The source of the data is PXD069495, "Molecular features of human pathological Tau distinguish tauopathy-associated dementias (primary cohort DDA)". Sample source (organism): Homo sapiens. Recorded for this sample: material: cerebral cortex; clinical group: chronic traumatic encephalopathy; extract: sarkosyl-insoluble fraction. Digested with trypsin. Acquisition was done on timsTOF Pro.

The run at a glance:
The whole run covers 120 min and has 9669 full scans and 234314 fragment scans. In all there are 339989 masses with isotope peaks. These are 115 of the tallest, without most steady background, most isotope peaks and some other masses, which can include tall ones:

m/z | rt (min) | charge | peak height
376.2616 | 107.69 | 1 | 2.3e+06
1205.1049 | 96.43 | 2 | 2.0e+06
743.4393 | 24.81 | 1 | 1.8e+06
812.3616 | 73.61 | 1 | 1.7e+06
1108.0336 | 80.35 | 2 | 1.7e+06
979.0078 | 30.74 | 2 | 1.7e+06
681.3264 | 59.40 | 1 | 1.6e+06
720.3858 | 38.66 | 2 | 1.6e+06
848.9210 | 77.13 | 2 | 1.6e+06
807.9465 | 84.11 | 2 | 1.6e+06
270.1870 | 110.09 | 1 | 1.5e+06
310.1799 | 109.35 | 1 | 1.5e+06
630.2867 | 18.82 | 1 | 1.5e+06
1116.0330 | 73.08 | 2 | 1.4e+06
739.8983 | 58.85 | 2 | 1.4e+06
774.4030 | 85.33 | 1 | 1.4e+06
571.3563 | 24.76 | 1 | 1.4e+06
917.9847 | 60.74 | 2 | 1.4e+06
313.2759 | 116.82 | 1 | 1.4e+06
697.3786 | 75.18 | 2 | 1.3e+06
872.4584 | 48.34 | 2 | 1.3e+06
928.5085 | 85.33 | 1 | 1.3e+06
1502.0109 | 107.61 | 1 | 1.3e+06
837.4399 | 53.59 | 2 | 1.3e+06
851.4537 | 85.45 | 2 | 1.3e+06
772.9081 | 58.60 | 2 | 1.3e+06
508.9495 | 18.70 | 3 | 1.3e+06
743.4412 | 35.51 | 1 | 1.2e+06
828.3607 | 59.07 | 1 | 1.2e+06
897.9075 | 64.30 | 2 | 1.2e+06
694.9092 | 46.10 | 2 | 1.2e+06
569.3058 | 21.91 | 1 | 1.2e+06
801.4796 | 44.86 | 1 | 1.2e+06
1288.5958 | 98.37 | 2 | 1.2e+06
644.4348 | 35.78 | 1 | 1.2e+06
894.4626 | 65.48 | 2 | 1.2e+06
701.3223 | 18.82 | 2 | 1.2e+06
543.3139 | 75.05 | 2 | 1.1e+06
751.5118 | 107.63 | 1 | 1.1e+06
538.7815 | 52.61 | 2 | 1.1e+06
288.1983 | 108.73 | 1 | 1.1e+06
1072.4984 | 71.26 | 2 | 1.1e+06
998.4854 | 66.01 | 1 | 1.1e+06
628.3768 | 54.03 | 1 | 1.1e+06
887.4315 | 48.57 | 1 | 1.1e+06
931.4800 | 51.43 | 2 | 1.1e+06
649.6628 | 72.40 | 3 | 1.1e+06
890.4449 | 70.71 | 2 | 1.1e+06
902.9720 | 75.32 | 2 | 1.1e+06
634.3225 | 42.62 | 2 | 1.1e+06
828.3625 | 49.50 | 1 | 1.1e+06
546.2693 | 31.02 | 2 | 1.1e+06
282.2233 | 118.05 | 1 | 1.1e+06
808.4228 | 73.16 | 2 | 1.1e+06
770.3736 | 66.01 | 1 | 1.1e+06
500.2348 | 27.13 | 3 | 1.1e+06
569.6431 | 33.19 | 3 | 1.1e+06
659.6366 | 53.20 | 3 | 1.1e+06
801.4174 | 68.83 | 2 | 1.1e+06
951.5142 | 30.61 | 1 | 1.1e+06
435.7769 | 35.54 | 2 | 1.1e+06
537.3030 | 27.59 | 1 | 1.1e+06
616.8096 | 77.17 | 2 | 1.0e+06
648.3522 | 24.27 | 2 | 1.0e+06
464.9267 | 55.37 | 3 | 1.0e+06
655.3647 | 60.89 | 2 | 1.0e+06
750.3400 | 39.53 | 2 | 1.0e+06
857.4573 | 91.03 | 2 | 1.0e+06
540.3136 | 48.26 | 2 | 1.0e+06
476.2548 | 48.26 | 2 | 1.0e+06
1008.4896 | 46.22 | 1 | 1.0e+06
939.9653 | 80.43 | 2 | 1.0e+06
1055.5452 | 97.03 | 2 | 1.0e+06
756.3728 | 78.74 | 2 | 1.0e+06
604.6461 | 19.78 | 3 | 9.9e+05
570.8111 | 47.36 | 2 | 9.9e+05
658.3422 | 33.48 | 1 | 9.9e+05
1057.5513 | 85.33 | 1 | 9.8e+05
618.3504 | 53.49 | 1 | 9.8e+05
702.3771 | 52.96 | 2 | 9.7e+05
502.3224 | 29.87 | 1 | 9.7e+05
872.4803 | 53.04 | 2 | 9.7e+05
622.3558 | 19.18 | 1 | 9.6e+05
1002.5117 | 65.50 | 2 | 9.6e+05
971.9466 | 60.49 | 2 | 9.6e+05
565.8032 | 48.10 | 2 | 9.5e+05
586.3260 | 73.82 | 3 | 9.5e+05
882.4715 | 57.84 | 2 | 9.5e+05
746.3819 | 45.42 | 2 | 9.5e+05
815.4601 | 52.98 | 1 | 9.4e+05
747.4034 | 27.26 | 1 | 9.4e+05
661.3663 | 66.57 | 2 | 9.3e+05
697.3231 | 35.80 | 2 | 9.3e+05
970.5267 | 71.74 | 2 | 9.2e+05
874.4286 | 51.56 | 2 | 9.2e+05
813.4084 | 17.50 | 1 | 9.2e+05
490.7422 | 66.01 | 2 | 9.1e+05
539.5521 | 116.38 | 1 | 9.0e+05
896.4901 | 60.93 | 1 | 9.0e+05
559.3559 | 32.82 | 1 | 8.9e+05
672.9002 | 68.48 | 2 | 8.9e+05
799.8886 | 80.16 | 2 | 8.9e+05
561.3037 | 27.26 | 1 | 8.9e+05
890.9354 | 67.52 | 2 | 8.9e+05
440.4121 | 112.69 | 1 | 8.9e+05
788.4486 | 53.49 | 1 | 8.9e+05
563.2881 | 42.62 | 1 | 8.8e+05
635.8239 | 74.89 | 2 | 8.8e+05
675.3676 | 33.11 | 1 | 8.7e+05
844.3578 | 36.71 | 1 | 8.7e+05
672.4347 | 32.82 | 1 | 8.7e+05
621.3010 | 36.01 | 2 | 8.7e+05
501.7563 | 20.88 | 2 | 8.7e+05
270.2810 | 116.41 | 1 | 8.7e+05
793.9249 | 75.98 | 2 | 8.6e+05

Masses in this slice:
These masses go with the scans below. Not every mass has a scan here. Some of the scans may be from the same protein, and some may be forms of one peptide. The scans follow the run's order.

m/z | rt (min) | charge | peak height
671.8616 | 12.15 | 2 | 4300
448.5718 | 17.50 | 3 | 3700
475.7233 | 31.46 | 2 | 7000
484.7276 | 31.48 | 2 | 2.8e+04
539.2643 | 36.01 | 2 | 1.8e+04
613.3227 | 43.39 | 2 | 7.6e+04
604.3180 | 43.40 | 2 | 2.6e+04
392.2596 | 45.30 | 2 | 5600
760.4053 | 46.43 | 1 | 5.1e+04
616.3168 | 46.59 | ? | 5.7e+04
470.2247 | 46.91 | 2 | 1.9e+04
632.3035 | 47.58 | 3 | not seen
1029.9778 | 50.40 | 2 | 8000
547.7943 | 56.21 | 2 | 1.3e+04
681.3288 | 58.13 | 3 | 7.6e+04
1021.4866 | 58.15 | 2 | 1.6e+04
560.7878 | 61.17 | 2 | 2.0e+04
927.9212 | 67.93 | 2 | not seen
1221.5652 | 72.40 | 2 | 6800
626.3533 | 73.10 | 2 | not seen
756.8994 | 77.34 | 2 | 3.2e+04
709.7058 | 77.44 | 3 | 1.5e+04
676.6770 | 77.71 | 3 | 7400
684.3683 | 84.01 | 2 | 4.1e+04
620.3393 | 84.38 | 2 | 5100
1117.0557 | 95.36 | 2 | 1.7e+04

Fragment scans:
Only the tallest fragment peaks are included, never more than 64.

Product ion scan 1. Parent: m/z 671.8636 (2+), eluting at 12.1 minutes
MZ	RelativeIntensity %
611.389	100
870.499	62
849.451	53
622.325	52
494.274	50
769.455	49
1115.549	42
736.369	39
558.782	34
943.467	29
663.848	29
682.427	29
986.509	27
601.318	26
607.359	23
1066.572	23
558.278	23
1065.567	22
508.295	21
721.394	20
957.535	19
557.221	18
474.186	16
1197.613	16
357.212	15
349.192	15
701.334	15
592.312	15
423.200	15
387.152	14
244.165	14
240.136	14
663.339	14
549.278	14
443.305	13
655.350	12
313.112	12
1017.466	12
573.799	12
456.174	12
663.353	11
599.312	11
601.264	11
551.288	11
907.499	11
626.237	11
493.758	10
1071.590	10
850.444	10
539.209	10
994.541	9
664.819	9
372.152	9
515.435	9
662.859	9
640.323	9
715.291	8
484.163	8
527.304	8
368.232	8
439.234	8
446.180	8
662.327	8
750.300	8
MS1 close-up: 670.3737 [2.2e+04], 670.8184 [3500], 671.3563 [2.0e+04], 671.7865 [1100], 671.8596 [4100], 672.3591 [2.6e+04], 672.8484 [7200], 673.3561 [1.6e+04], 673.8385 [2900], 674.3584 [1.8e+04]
Assignment: VKEHINSVSAMK (99%)
Ions assigned: y8 849.451, y6 622.325, b4 494.274, y10 1115.549, y7 736.369, y9 986.509, b5 607.359, b10 13C 1066.572, y10++ 558.278, b10 1065.567, b6 721.394, b3 357.212, y3 349.192, y10-H2O++ 549.278, prec-NH3++ 663.353, b8 907.499, y9++ 493.758, b9 994.541, prec-H2O++ 662.859

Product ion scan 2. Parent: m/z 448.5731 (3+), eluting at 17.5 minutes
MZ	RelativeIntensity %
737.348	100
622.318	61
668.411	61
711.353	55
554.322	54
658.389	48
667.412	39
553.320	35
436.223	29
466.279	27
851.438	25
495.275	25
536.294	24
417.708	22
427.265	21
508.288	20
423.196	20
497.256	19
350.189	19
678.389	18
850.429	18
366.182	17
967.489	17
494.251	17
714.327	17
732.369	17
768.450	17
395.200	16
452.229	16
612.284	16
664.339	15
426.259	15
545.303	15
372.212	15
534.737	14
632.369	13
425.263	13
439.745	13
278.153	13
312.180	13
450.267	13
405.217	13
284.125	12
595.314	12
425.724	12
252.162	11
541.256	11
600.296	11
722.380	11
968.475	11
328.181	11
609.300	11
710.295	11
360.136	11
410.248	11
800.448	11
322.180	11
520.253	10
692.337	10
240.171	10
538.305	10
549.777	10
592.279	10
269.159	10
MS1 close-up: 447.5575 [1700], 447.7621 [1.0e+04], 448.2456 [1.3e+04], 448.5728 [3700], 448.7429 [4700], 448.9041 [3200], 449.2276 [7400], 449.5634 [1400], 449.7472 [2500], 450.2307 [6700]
Compared with scan 1, the neutral mass is about 0.98 Da heavier. Shared peaks include scan 1's y6. Shifted by that mass, divided by the ion's charge: that scan's b6 to 722.380, y7 to 737.348, y8 to 850.429, y9++ to 494.251.
Assignment: VKEHIN[Deamidated]SVSAMK (99%)
Ions assigned: y7 737.348, y6 622.318, y4 436.223, internal KEHI 508.288, y8 850.429, y9++ 494.251, internal KEH 395.200, y2 278.153, b7++ 405.217, y8++ 425.724, b6 722.380, y10-H2O++ 549.777

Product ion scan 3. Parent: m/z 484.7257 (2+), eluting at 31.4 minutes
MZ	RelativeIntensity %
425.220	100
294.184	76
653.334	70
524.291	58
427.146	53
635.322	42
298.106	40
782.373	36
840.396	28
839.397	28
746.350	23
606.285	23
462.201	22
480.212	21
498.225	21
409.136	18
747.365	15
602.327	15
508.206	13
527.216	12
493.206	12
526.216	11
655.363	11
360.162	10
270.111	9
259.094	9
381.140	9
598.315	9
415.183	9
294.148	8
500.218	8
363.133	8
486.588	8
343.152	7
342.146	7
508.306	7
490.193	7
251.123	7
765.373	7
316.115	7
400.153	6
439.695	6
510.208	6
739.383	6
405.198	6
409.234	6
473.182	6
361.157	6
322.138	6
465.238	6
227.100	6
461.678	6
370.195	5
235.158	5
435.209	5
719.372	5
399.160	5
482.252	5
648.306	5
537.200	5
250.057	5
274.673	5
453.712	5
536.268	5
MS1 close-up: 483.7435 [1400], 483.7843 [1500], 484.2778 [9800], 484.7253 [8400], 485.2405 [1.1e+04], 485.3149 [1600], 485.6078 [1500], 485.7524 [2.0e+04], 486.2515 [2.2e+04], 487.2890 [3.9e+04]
Assignment: EGEEVMFK (99%)
Ions assigned: y3 425.220, y2 294.184, y5 653.334, y4 524.291, b4-H2O 427.146, y5-H2O 635.322, b3-H2O 298.106, y6 782.373, y7 13C 840.396, y7 839.397, b5-H2O 526.216, internal EVM 360.162, internal EE 259.094, internal GEEV 415.183, internal EVM-H2O 342.146, b3 316.115

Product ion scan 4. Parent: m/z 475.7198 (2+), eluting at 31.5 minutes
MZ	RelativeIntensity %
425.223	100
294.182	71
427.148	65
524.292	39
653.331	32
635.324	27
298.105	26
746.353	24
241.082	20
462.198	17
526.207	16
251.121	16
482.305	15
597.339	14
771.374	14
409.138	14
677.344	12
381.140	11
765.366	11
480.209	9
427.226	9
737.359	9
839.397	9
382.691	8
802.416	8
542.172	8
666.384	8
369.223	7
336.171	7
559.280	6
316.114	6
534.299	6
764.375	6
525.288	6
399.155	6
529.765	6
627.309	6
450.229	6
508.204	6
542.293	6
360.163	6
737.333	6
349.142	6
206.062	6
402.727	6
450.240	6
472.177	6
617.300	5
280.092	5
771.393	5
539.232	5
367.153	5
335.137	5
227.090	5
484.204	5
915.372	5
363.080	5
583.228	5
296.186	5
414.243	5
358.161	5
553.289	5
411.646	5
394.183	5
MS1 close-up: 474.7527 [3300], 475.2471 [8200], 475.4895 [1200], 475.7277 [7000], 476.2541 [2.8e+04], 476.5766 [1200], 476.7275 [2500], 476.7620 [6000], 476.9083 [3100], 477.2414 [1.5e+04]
Against scan 3, this peptide measures about 18.01 Da lighter. Shared peaks include scan 3's y2, y3, y4, y5 and y7. Shifted by that mass: scan 3's b3 to 298.105.
Assignment: [Glu->pyro-Glu]-EGEEVMFK (85%) / something else (15%)
Ions assigned: y3 425.223, y2 294.182, b4 427.148, y4 524.292, y5 653.331, y5-H2O 635.324, b3 298.105, b5 526.207, b4-H2O 409.138, y7 839.397, y6-H2O++ 382.691, internal GEE 316.114, y6-H2O 764.375, a4 399.155, b5-H2O 508.204, b3-H2O 280.092, internal EEV 358.161

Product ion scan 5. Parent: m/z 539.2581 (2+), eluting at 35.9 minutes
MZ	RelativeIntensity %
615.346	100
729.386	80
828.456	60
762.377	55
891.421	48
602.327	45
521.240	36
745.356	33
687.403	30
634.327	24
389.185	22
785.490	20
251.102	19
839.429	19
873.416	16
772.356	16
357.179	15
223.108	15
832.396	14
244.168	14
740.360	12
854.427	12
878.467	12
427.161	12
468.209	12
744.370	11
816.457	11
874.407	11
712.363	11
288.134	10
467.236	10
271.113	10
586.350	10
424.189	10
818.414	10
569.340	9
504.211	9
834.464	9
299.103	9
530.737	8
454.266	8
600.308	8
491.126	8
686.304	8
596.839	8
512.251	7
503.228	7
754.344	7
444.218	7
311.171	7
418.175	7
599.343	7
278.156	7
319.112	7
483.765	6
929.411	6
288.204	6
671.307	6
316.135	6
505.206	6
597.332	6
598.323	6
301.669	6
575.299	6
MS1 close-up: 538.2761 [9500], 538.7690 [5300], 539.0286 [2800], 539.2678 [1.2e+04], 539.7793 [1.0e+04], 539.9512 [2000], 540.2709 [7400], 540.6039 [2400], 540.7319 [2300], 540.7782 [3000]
Assignment: WEQIDQMK (99%)
Ions assigned: y6 762.377, y7 891.421, y4 521.240, y6-NH3 745.356, y5 634.327, y3-NH3 389.185, y7-H2O 873.416, internal QID 357.179, b3-NH3 427.161, y6-H2O 744.370, y7-NH3 874.407, a2 288.134, y4-NH3 504.211, prec-NH3++ 530.737, y4-H2O 503.228, y2 278.156, b2 316.135

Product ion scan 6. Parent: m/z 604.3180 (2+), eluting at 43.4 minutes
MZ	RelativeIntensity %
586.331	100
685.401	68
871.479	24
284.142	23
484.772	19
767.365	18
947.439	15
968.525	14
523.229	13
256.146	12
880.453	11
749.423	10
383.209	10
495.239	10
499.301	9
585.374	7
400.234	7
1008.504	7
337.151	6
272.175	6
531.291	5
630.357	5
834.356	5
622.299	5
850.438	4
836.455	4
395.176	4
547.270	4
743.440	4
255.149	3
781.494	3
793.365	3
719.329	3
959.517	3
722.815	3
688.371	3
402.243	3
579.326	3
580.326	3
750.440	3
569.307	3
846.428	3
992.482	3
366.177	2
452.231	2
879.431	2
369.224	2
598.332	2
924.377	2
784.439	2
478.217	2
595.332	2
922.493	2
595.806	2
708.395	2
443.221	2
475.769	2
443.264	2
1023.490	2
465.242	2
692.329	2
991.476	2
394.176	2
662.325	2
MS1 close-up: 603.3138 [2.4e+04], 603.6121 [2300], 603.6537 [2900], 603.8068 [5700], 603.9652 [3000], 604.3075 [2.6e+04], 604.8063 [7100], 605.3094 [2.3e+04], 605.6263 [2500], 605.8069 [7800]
Assignment: [Glu->pyro-Glu]-EQPWVSVQPR (75%) / something else (25%)
Ions assigned: y5 586.331, y6 685.401, y7 871.479, internal PW 284.142, y8++ 484.772, y8 968.525, b4 523.229, internal PW-CO 256.146, y3-NH3 383.209, a4 495.239, y4 499.301, y3 400.234, b3 337.151, y2 272.175, b5 622.299, y2-NH3 255.149, y5-NH3 569.307, prec-NH3++ 595.806, y8-H2O++ 475.769

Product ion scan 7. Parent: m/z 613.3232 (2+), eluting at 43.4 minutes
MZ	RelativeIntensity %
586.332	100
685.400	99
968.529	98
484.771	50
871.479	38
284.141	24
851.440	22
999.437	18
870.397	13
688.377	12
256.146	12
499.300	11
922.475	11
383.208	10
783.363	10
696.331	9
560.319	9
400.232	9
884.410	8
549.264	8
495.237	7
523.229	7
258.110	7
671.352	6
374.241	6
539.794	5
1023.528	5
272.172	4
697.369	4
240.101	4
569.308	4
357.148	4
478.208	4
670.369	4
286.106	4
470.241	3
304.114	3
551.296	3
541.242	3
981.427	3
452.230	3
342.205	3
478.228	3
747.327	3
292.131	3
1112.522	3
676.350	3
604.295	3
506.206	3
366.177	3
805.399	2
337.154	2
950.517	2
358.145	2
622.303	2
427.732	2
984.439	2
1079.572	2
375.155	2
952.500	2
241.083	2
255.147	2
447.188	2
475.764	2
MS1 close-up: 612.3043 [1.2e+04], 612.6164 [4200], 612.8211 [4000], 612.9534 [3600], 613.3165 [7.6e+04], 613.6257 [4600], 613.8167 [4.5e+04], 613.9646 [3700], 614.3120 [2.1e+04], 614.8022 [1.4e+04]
Assignment: EQPWVSVQPR (99%)
Ions assigned: y5 586.332, y6 685.400, y8 968.529, y8++ 484.771, y7 871.479, internal PW 284.141, internal PW-CO 256.146, y4 499.300, y3-NH3 383.208, y3 400.232, b4-H2O 523.229, b2 258.110, y9-H2O++ 539.794, y2 272.172, internal PWVSVQ 697.369, b2-H2O 240.101, y5-NH3 569.308, internal PWVS 470.241, b4 541.242, b3-H2O 337.154, y8-H2O 950.517, b5-H2O 622.303, y7-NH3++ 427.732, y9-NH3 1079.572, b2-NH3 241.083, y2-NH3 255.147, y8-H2O++ 475.764
Probably mixed in: SDTAYQWNLK (2+), giving b3 304.114, y3 374.241, y4 560.319, y5 688.377, y6 851.440, y7 922.475, y8 1023.528

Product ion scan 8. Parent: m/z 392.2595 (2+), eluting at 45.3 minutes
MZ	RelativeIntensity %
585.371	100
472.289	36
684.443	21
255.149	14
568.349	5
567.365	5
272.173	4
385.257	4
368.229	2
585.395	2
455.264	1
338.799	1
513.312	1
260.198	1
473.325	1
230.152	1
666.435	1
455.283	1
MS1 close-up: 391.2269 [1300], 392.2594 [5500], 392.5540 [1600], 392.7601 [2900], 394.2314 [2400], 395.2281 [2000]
Assignment: VVLSLPR (99%)
Ions assigned: y5 585.371, y4 472.289, y6 684.443, y2-NH3 255.149, y5-NH3 568.349, y5-H2O 567.365, y2 272.173, y3 385.257, y3-NH3 368.229, y4-NH3 455.264, y6-H2O 666.435

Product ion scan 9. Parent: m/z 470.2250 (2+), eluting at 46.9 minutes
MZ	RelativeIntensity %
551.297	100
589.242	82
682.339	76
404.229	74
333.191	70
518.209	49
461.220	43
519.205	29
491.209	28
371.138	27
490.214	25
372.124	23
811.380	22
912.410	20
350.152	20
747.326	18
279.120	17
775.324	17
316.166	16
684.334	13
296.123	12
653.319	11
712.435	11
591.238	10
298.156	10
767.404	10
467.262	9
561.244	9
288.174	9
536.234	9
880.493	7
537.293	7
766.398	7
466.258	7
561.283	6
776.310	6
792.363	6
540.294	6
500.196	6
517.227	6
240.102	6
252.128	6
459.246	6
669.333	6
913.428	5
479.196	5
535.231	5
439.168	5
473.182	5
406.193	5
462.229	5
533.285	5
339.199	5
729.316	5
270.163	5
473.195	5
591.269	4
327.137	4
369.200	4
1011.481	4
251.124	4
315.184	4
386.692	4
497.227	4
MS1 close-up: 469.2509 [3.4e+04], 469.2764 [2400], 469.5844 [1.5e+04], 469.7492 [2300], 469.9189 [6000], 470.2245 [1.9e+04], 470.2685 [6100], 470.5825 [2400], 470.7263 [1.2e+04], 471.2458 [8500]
Assignment: QEMFAWK (99%)
Ions assigned: y4 551.297, b5-H2O 589.242, y5 682.339, y3 404.229, y2 333.191, b4-H2O 518.209, prec-H2O++ 461.220, b3-H2O 371.138, b3-NH3 372.124, y6 811.380, internal MFA 350.152, b6-H2O 775.324, y2-NH3 316.166, internal MFAW 536.234, b6-NH3 776.310, internal EMFA 479.196, y6++ 406.193, y4-H2O 533.285, y2-H2O 315.184

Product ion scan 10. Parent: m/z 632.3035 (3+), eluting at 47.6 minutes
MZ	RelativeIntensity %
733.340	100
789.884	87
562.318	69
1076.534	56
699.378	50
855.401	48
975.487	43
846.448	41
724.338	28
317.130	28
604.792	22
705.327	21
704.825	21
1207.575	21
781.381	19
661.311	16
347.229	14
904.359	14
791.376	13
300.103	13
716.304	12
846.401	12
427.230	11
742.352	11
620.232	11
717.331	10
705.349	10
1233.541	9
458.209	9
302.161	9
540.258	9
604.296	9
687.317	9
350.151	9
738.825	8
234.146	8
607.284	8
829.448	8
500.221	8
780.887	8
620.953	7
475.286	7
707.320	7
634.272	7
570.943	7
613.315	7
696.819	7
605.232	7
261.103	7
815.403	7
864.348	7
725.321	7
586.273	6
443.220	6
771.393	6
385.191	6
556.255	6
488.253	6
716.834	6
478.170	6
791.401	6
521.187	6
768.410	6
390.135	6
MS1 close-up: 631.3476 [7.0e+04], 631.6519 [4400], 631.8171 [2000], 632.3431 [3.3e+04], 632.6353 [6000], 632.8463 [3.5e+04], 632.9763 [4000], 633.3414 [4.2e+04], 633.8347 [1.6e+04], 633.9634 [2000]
Assignment: GQMLGSNMTEFHSQISK (99%)
Ions assigned: y13++ 733.340, y14++ 789.884, y5 562.318, y9 1076.534, y6 699.378, y15++ 855.401, y8 975.487, y7 846.448, y13-H2O++ 724.338, b3 317.130, y12++ 13C 705.327, y12++ 704.825, y10 1207.575, y11++ 661.311, y3 347.229, b3-NH3 300.103, y15-H2O++ 846.401, y10++ 604.296, y2 234.146, internal FHSQ 500.221, y14-H2O++ 780.887, y4 475.286, b6-H2O 556.255, y8++ 488.253

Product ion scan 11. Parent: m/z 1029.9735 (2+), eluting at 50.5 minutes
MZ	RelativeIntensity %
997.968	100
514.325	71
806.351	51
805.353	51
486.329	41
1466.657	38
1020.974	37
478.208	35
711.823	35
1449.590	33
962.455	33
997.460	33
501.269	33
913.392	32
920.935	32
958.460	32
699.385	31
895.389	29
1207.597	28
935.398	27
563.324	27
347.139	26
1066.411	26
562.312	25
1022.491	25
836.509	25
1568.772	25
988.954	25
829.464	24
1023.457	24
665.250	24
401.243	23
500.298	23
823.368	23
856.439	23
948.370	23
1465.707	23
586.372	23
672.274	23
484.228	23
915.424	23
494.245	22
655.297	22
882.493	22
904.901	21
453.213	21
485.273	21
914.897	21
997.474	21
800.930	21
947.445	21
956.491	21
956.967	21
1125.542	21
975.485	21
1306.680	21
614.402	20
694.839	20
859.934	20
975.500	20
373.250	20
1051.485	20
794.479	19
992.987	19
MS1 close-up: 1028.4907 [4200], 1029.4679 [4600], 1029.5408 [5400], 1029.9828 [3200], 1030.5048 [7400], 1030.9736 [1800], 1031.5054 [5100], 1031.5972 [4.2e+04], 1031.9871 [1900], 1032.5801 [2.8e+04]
Assignment: FGQM[Oxidation]LGSN[Deamidated]MTEFHSQISK (35%) / something else (65%)
Ions assigned: prec-CH4SO++ 997.968, y13 1466.657, prec-H2O++ 1020.974, b16++ 913.392, y8-NH3 958.460, y6 699.385, y10 1207.597, y5 562.312, b16-NH3++ 904.901, y17-H2O++ 947.445, y8 975.485

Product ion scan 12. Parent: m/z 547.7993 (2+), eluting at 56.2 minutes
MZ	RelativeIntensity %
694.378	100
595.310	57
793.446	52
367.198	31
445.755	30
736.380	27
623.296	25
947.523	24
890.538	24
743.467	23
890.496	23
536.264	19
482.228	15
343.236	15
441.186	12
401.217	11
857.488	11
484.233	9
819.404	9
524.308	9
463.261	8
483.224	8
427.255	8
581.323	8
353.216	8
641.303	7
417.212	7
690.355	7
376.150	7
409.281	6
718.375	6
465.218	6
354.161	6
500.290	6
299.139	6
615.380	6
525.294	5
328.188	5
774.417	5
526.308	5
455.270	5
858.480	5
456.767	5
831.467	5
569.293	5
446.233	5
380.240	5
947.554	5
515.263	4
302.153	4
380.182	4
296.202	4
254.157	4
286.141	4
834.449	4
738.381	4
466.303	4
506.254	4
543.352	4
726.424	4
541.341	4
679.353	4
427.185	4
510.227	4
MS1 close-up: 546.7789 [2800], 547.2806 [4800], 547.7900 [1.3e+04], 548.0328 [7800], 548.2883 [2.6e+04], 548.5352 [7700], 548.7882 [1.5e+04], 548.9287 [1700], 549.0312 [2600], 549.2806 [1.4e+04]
Assignment: FGPVVIDYGK (99%)
Ions assigned: y6 694.378, y5 595.310, y7 793.446, y3 367.198, y8++ 445.755, y9 947.523, y8 890.496, y4 482.228, b4 401.217, internal PVVID 524.308, internal VVID 427.255, internal GPVV 353.216, internal PVVI 409.281, b5 500.290, internal VID 328.188, b3 302.153

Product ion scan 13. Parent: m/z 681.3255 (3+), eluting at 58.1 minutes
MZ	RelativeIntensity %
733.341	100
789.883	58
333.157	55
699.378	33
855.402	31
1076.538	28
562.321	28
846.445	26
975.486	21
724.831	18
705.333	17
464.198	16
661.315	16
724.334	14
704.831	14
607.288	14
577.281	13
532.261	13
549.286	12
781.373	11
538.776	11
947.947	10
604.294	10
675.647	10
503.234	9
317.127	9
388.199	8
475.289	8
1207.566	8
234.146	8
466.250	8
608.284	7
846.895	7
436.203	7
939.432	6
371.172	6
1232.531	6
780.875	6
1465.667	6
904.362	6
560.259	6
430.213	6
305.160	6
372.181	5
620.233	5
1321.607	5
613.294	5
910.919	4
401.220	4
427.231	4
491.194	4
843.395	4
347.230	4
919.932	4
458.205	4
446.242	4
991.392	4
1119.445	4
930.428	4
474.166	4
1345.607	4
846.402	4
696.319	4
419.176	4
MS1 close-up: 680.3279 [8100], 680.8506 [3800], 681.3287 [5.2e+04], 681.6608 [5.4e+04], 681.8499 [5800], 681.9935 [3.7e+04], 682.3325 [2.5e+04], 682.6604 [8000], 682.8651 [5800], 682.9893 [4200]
Against scan 10, the neutral mass is about 147.07 Da heavier. Recurring here: that scan's y9, y10, y10++, y11++, y12++, y13++, y14++ and y15++. Shifted by that mass: that scan's b3 to 464.198 (b4 here).
Assignment: FGQMLGSNMTEFHSQISK (99%)
Ions assigned: y13++ 733.341, y14++ 789.883, b3 333.157, y6 699.378, y15++ 855.402, y9 1076.538, y5 562.321, y7 846.445, y8 975.486, y13-NH3++ 724.831, y12++ 13C 705.333, b4 464.198, y11++ 661.315, y13-H2O++ 724.334, y12++ 704.831, b5 577.281, a5 549.286, y14-NH3++ 781.373, y9++ 538.776, y17++ 947.947, y10++ 604.294, prec-NH3+++ 675.647, internal GQM 317.127, y4 475.289, y10 1207.566, y2 234.146, y15-NH3++ 846.895, a4 436.203, b17-H2O++ 939.432, y14-H2O++ 780.875, y13 1465.667, b5-NH3 560.259, internal GQML 430.213, a3 305.160, y11 1321.607, y16+++ 613.294, y16-NH3++ 910.919, y3 347.230, y15-H2O++ 846.402, y12-NH3++ 696.319

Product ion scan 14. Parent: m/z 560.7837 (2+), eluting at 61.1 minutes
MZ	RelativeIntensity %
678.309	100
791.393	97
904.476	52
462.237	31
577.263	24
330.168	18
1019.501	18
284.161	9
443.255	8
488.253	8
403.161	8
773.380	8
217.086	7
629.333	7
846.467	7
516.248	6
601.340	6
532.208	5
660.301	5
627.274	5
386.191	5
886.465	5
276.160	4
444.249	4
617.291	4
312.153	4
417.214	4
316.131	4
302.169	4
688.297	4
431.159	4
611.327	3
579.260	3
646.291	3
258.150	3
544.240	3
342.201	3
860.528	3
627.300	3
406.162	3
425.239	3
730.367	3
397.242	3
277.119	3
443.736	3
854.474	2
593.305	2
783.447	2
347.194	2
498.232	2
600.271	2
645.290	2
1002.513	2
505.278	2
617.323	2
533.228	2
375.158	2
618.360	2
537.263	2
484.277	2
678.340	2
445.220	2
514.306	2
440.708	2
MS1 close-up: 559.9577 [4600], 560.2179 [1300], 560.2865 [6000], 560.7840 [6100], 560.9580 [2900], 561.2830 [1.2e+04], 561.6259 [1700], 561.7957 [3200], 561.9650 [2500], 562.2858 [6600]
Assignment: TDLLTDWEK (99%)
Ions assigned: y5 678.309, y6 791.393, y7 904.476, y3 462.237, y4 577.263, b3 330.168, y8 1019.501, b4 443.255, internal TDW 403.161, y6-H2O 773.380, b2 217.086, internal LTDW 516.248, internal TDWE 532.208, y5-H2O 660.301, y7-H2O 886.465, y2 276.160, b3-H2O 312.153, internal WE 316.131, a3 302.169, internal DWE 431.159, y2-H2O 258.150, internal DLL 342.201, b4-H2O 425.239, y7-H2O++ 443.736

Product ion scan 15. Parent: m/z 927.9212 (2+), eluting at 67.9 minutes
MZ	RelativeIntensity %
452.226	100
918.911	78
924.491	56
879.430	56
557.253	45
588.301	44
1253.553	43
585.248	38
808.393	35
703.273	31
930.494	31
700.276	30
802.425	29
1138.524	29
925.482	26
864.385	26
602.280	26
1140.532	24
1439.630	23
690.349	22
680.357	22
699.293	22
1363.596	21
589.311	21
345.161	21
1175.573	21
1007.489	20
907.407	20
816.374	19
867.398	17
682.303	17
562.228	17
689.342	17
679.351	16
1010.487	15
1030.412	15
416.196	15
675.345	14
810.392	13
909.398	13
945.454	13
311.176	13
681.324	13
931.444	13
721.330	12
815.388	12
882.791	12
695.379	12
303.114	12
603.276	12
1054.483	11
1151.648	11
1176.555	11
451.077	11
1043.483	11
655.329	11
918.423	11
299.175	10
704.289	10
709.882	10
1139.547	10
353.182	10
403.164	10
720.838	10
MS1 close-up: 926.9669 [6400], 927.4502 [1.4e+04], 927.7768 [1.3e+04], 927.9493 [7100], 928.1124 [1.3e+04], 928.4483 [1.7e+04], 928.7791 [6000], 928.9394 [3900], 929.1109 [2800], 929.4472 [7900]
Assignment: QC[Propionamide]LWDMQAENIYNR (99%)
Ions assigned: y3 452.226, prec-H2O++ 918.911, y7 879.430, y10 1253.553, b4-NH3 585.248, y6 808.393, b5-NH3 700.276, y9 1138.524, b4 602.280, y11 1439.630, b5-H2O 699.293, y8 1007.489, y5 679.351, b8-NH3 1030.412, b3 416.196, b2 303.114

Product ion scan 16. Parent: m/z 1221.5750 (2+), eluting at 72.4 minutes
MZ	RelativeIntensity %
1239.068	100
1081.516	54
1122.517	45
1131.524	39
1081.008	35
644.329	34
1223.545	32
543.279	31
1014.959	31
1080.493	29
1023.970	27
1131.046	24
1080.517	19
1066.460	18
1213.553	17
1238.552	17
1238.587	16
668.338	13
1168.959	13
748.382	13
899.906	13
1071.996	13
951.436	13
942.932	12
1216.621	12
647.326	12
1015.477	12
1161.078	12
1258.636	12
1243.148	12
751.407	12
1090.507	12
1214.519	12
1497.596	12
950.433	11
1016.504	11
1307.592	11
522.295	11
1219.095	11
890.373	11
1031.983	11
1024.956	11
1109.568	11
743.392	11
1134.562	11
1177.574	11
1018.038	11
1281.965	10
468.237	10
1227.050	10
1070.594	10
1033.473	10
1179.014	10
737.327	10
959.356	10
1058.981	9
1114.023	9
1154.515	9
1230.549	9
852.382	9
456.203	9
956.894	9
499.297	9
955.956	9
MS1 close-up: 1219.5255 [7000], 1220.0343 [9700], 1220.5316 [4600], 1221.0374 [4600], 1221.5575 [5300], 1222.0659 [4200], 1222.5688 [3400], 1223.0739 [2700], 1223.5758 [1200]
Assignment: QELEQHSVDTASTSDAVTFITY (99%)
Ions assigned: b21-NH3++ 1122.517, y5 644.329, y4 543.279, b19-H2O++ 1014.959, b19++ 1023.970, b21++ 1131.046, b20++ 1080.517, b9 1066.460, b11 1238.552, b17++ 899.906, b20-NH3++ 1071.996, b8 951.436, b18++ 950.433, y9 1016.504, b12-H2O 1307.592, y6 743.392, b7 852.382

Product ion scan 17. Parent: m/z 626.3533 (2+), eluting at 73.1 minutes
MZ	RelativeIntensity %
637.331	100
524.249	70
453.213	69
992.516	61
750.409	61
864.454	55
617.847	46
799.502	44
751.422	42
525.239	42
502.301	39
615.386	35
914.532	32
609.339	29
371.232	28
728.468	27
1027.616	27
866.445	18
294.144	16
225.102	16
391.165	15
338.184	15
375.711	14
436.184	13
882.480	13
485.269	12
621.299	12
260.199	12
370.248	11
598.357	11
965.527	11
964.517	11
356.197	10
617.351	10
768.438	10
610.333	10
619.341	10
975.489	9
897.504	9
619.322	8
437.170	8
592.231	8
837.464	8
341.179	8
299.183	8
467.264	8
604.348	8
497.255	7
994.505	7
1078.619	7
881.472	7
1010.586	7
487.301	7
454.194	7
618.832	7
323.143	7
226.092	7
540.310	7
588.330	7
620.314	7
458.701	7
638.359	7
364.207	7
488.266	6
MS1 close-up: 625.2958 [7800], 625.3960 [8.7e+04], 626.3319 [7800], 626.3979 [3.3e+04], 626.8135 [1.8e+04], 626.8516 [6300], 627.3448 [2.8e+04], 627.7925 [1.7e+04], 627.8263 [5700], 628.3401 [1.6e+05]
Assignment: no reliable match

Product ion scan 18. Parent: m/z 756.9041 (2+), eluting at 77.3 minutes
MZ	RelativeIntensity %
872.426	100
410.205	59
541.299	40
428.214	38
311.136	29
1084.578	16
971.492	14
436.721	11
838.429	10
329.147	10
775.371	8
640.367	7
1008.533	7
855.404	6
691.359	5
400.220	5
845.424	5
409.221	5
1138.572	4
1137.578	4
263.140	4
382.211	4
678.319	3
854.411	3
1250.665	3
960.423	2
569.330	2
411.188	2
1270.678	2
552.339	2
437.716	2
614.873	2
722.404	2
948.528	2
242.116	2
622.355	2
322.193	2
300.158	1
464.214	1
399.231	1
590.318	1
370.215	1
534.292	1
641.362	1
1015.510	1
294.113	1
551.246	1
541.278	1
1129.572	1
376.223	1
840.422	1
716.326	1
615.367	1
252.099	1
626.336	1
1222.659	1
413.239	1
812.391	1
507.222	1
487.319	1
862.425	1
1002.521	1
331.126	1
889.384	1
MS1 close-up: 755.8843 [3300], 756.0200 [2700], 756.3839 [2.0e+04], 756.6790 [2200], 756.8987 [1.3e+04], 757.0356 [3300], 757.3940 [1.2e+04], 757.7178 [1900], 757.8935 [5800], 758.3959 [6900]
Assignment: VYLEGIFTGSADIK (85%) / something else (15%)
Ions assigned: y8 838.429, y10 1008.533, y7 691.359, b11 1138.572, y11 1137.578, b2 263.140, y12 1250.665, y6 590.318, b3 376.223

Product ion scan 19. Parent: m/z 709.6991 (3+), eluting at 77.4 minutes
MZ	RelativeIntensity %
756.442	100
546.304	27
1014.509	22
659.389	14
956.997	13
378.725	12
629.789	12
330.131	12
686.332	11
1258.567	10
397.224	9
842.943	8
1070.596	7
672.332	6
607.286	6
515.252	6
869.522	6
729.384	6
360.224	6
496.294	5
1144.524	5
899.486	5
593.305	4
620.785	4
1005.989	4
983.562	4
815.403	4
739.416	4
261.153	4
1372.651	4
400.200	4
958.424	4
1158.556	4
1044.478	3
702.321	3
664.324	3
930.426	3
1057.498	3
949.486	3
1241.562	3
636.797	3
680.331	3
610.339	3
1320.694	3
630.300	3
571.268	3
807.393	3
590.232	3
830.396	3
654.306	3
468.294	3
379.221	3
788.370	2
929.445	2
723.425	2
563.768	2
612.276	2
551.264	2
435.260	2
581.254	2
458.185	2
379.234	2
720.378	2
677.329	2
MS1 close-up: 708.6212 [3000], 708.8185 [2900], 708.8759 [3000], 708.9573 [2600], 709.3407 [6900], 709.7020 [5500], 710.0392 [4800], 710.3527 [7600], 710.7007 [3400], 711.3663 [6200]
Assignment: VDDLNLHSYSNLPIWVNK (99%)
Ions assigned: y6 756.442, y4 546.304, y17++ 1014.509, y5 659.389, y16++ 956.997, y6++ 378.725, b11++ 629.789, b3 330.131, b12++ 686.332, b11 1258.567, internal PIW 397.224, y14++ 842.943, y9 1070.596, y7 869.522, y12++ 729.384, y3 360.224, internal PIWV 496.294, b10 1144.524, y15++ 899.486, b11-H2O++ 620.785, y17-NH3++ 1005.989, y8 983.562, y6-NH3 739.416, y2 261.153, internal WVN 400.200, b9 1057.498, b11-NH3 1241.562, y11 1320.694, b7 807.393, b10-H2O++ 563.768, y7++ 435.260, internal DDLN 458.185, y12-H2O++ 720.378, b12-H2O++ 677.329

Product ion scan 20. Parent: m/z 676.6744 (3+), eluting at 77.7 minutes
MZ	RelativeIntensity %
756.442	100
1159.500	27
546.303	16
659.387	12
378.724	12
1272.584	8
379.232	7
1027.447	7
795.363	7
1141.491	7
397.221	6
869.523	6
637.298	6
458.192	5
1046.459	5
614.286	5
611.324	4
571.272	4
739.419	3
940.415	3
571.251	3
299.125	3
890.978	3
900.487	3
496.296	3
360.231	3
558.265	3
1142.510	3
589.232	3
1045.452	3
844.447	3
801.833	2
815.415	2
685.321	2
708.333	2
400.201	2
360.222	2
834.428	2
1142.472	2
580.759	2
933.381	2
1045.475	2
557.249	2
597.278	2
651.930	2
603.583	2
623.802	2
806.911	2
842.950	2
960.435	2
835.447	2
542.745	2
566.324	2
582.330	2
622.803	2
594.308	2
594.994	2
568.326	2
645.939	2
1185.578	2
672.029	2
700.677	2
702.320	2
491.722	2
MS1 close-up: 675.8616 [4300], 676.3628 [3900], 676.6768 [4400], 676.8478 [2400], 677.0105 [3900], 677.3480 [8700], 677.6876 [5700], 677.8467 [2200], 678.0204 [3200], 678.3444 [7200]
Relative to scan 19, the neutral mass is about 99.07 Da lighter. Recurring here: that scan's y3, y4, y5, y6, y6++, y7 and y14++. Shifted by that mass: that scan's b7 to 708.333 (b6 here), b10 to 1045.452 (b9 here), b11 to 1159.500 (b10 here).
Assignment: DDLNLHSYSNLPIWVNK (99%)
Ions assigned: y6 756.442, b10 1159.500, y4 546.303, y5 659.387, y6++ 378.724, b11 1272.584, b9-H2O 1027.447, b7 795.363, b10-H2O 1141.491, internal PIW 397.221, y7 869.523, b4 458.192, b5 571.272, y6-NH3 739.419, b8-H2O 940.415, b10-H2O++ 571.251, y15-NH3++ 890.978, b9 1045.452, b12++ 685.321, b6 708.333, y3 360.222, y14-NH3++ 834.428, b10-NH3 1142.472, y14++ 842.950

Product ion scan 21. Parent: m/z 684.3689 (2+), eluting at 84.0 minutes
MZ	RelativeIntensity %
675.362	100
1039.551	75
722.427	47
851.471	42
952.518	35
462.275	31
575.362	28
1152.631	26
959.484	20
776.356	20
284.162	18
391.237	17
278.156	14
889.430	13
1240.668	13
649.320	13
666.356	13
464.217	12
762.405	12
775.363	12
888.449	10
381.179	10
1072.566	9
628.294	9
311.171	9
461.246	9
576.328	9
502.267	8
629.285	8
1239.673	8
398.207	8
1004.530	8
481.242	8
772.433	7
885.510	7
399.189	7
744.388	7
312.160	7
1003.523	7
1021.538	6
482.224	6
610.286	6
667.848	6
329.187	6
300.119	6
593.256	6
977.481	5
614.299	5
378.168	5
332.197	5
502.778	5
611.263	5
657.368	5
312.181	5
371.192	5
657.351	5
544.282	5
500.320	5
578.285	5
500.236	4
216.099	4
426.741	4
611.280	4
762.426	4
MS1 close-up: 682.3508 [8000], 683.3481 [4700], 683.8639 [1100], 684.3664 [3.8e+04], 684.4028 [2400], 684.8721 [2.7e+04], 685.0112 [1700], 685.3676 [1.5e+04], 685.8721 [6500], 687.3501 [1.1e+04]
Assignment: QSISTEFLALMK (99%)
Ions assigned: prec-H2O++ 675.362, y9 1039.551, y6 722.427, y7 851.471, y8 952.518, y4 462.275, y5 575.362, y10 1152.631, b9-H2O 959.484, b7-NH3 776.356, y3 391.237, y2 278.156, b8-NH3 889.430, b7-H2O 775.363, b8-H2O 888.449, b10-H2O 1072.566, b6-H2O 628.294, b3-H2O 311.171, b6-NH3 629.285, y11 1239.673, b4-H2O 398.207, b4-NH3 399.189, b3-NH3 312.160, y9-H2O 1021.538, b3 329.187, b9 977.481, internal TEF 378.168, internal FLA 332.197, b5-NH3 500.236, b2 216.099

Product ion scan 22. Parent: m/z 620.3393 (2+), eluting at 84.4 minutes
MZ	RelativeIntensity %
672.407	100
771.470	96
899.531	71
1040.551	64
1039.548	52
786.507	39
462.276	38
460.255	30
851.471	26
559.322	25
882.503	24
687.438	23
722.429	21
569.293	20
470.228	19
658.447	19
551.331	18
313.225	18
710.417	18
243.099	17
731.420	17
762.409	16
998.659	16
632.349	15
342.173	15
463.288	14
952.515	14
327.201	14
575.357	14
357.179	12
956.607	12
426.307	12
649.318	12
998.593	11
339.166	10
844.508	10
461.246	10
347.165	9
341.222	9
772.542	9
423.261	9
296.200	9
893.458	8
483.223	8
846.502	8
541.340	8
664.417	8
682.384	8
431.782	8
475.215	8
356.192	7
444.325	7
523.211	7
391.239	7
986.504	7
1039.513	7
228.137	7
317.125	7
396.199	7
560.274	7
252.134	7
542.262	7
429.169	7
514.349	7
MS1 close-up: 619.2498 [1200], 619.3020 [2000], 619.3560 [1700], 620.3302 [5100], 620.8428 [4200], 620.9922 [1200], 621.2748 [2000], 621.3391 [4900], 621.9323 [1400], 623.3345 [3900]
Compared with scan 21, this peptide measures about 128.06 Da lighter. Shared peaks include that scan's y3, y4, y5, y6, y7, y8 and y9.
Assignment: SISTEFLALMK (90%)
Ions assigned: y9 13C 1040.551, y9 1039.548, y4 462.276, y7 851.471, y6 722.429, y8 952.515, y5 575.357, y3 391.239

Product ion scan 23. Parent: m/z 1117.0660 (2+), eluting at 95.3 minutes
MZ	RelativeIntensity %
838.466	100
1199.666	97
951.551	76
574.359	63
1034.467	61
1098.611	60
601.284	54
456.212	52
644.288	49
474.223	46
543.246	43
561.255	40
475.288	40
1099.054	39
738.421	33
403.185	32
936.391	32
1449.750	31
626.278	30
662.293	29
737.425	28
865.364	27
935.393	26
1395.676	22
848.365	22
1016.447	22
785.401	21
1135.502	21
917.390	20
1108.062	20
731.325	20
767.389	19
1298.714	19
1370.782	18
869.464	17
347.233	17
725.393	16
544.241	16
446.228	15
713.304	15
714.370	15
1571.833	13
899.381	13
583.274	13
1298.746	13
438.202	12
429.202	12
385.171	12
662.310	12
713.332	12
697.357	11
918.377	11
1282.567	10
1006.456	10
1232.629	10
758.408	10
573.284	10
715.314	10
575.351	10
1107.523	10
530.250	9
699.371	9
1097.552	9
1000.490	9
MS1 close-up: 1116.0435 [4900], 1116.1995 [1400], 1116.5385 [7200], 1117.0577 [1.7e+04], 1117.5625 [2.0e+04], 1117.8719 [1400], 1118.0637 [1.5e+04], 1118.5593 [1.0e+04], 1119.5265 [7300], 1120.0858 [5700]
Assignment: SVDTASTSDAVTFITYVQSLK (99%)
Ions assigned: y7 838.466, y10 1199.666, y8 951.551, y5 574.359, b11 1034.467, y9 1098.611, b5-H2O 456.212, b7-H2O 644.288, b5 474.223, b6-H2O 543.246, b6 561.255, y4 475.288, b4 403.185, b7 662.293, y6 737.425, b10 935.393, b14 1395.676, b11-H2O 1016.447, b12 1135.502, b10-H2O 917.390, prec-H2O++ 1108.062, b8-H2O 731.325, y3 347.233, a5 446.228, y14 1571.833, y11 1298.746, b4-H2O 385.171, b13 1282.567, a12 1107.523

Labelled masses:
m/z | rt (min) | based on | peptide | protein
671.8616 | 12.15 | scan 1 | VKEHINSVSAMK | DYNC1H1
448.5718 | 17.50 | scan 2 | VKEHIN[Deamidated]SVSAMK | DYNC1H1
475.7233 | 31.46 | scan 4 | [Glu->pyro-Glu]-EGEEVMFK | DYNC1H1
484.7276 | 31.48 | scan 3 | EGEEVMFK | DYNC1H1
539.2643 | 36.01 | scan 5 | WEQIDQMK | DYNC1H1
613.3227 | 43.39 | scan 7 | EQPWVSVQPR | DYNC1H1
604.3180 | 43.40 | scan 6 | [Glu->pyro-Glu]-EQPWVSVQPR (uncertain) | DYNC1H1, if the peptide is right
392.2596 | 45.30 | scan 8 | VVLSLPR | DYNC1H1
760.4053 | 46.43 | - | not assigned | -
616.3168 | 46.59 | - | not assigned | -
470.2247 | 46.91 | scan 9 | QEMFAWK | DYNC1H1
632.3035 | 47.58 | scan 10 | GQMLGSNMTEFHSQISK | DYNC1H1
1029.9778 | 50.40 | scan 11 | FGQM[Oxidation]LGSN[Deamidated]MTEFHSQISK (only a guess) | DYNC1H1, if the peptide is right
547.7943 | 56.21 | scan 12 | FGPVVIDYGK | DYNC1H1
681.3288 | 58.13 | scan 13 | FGQMLGSNMTEFHSQISK | DYNC1H1
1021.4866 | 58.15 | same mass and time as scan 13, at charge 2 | FGQMLGSNMTEFHSQISK | DYNC1H1
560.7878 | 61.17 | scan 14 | TDLLTDWEK | DYNC1H1
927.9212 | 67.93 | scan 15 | QC[Propionamide]LWDMQAENIYNR | DYNC1H1
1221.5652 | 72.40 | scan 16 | QELEQHSVDTASTSDAVTFITY | DYNC1H1
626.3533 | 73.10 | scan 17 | not assigned | -
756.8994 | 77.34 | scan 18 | VYLEGIFTGSADIK | DYNC1H1
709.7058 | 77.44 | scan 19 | VDDLNLHSYSNLPIWVNK | DYNC1H1
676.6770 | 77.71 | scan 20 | DDLNLHSYSNLPIWVNK | DYNC1H1
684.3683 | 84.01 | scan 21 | QSISTEFLALMK | DYNC1H1
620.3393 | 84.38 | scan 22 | SISTEFLALMK | DYNC1H1
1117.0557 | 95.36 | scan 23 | SVDTASTSDAVTFITYVQSLK | DYNC1H1

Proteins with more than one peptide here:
- Scans 1, 2, 3, 4, 5, 7, 8, 9, 10, 12, 13, 14, 15, 16, 18, 19, 20, 21, 22 and 23: 18 peptides of Cytoplasmic dynein 1 heavy chain 1 (DYNC1H1, Q14204). These scans cover residues 885-902, 984-990, 992-998, 1058-1071, 1102-1111, 1131-1148, 1151-1177, 1255-1263, 1340-1357, 1497-1508, 1545-1558, 1569-1580 and 1680-1687 of its 4646 residues. Scans 6 and 11 may belong here too.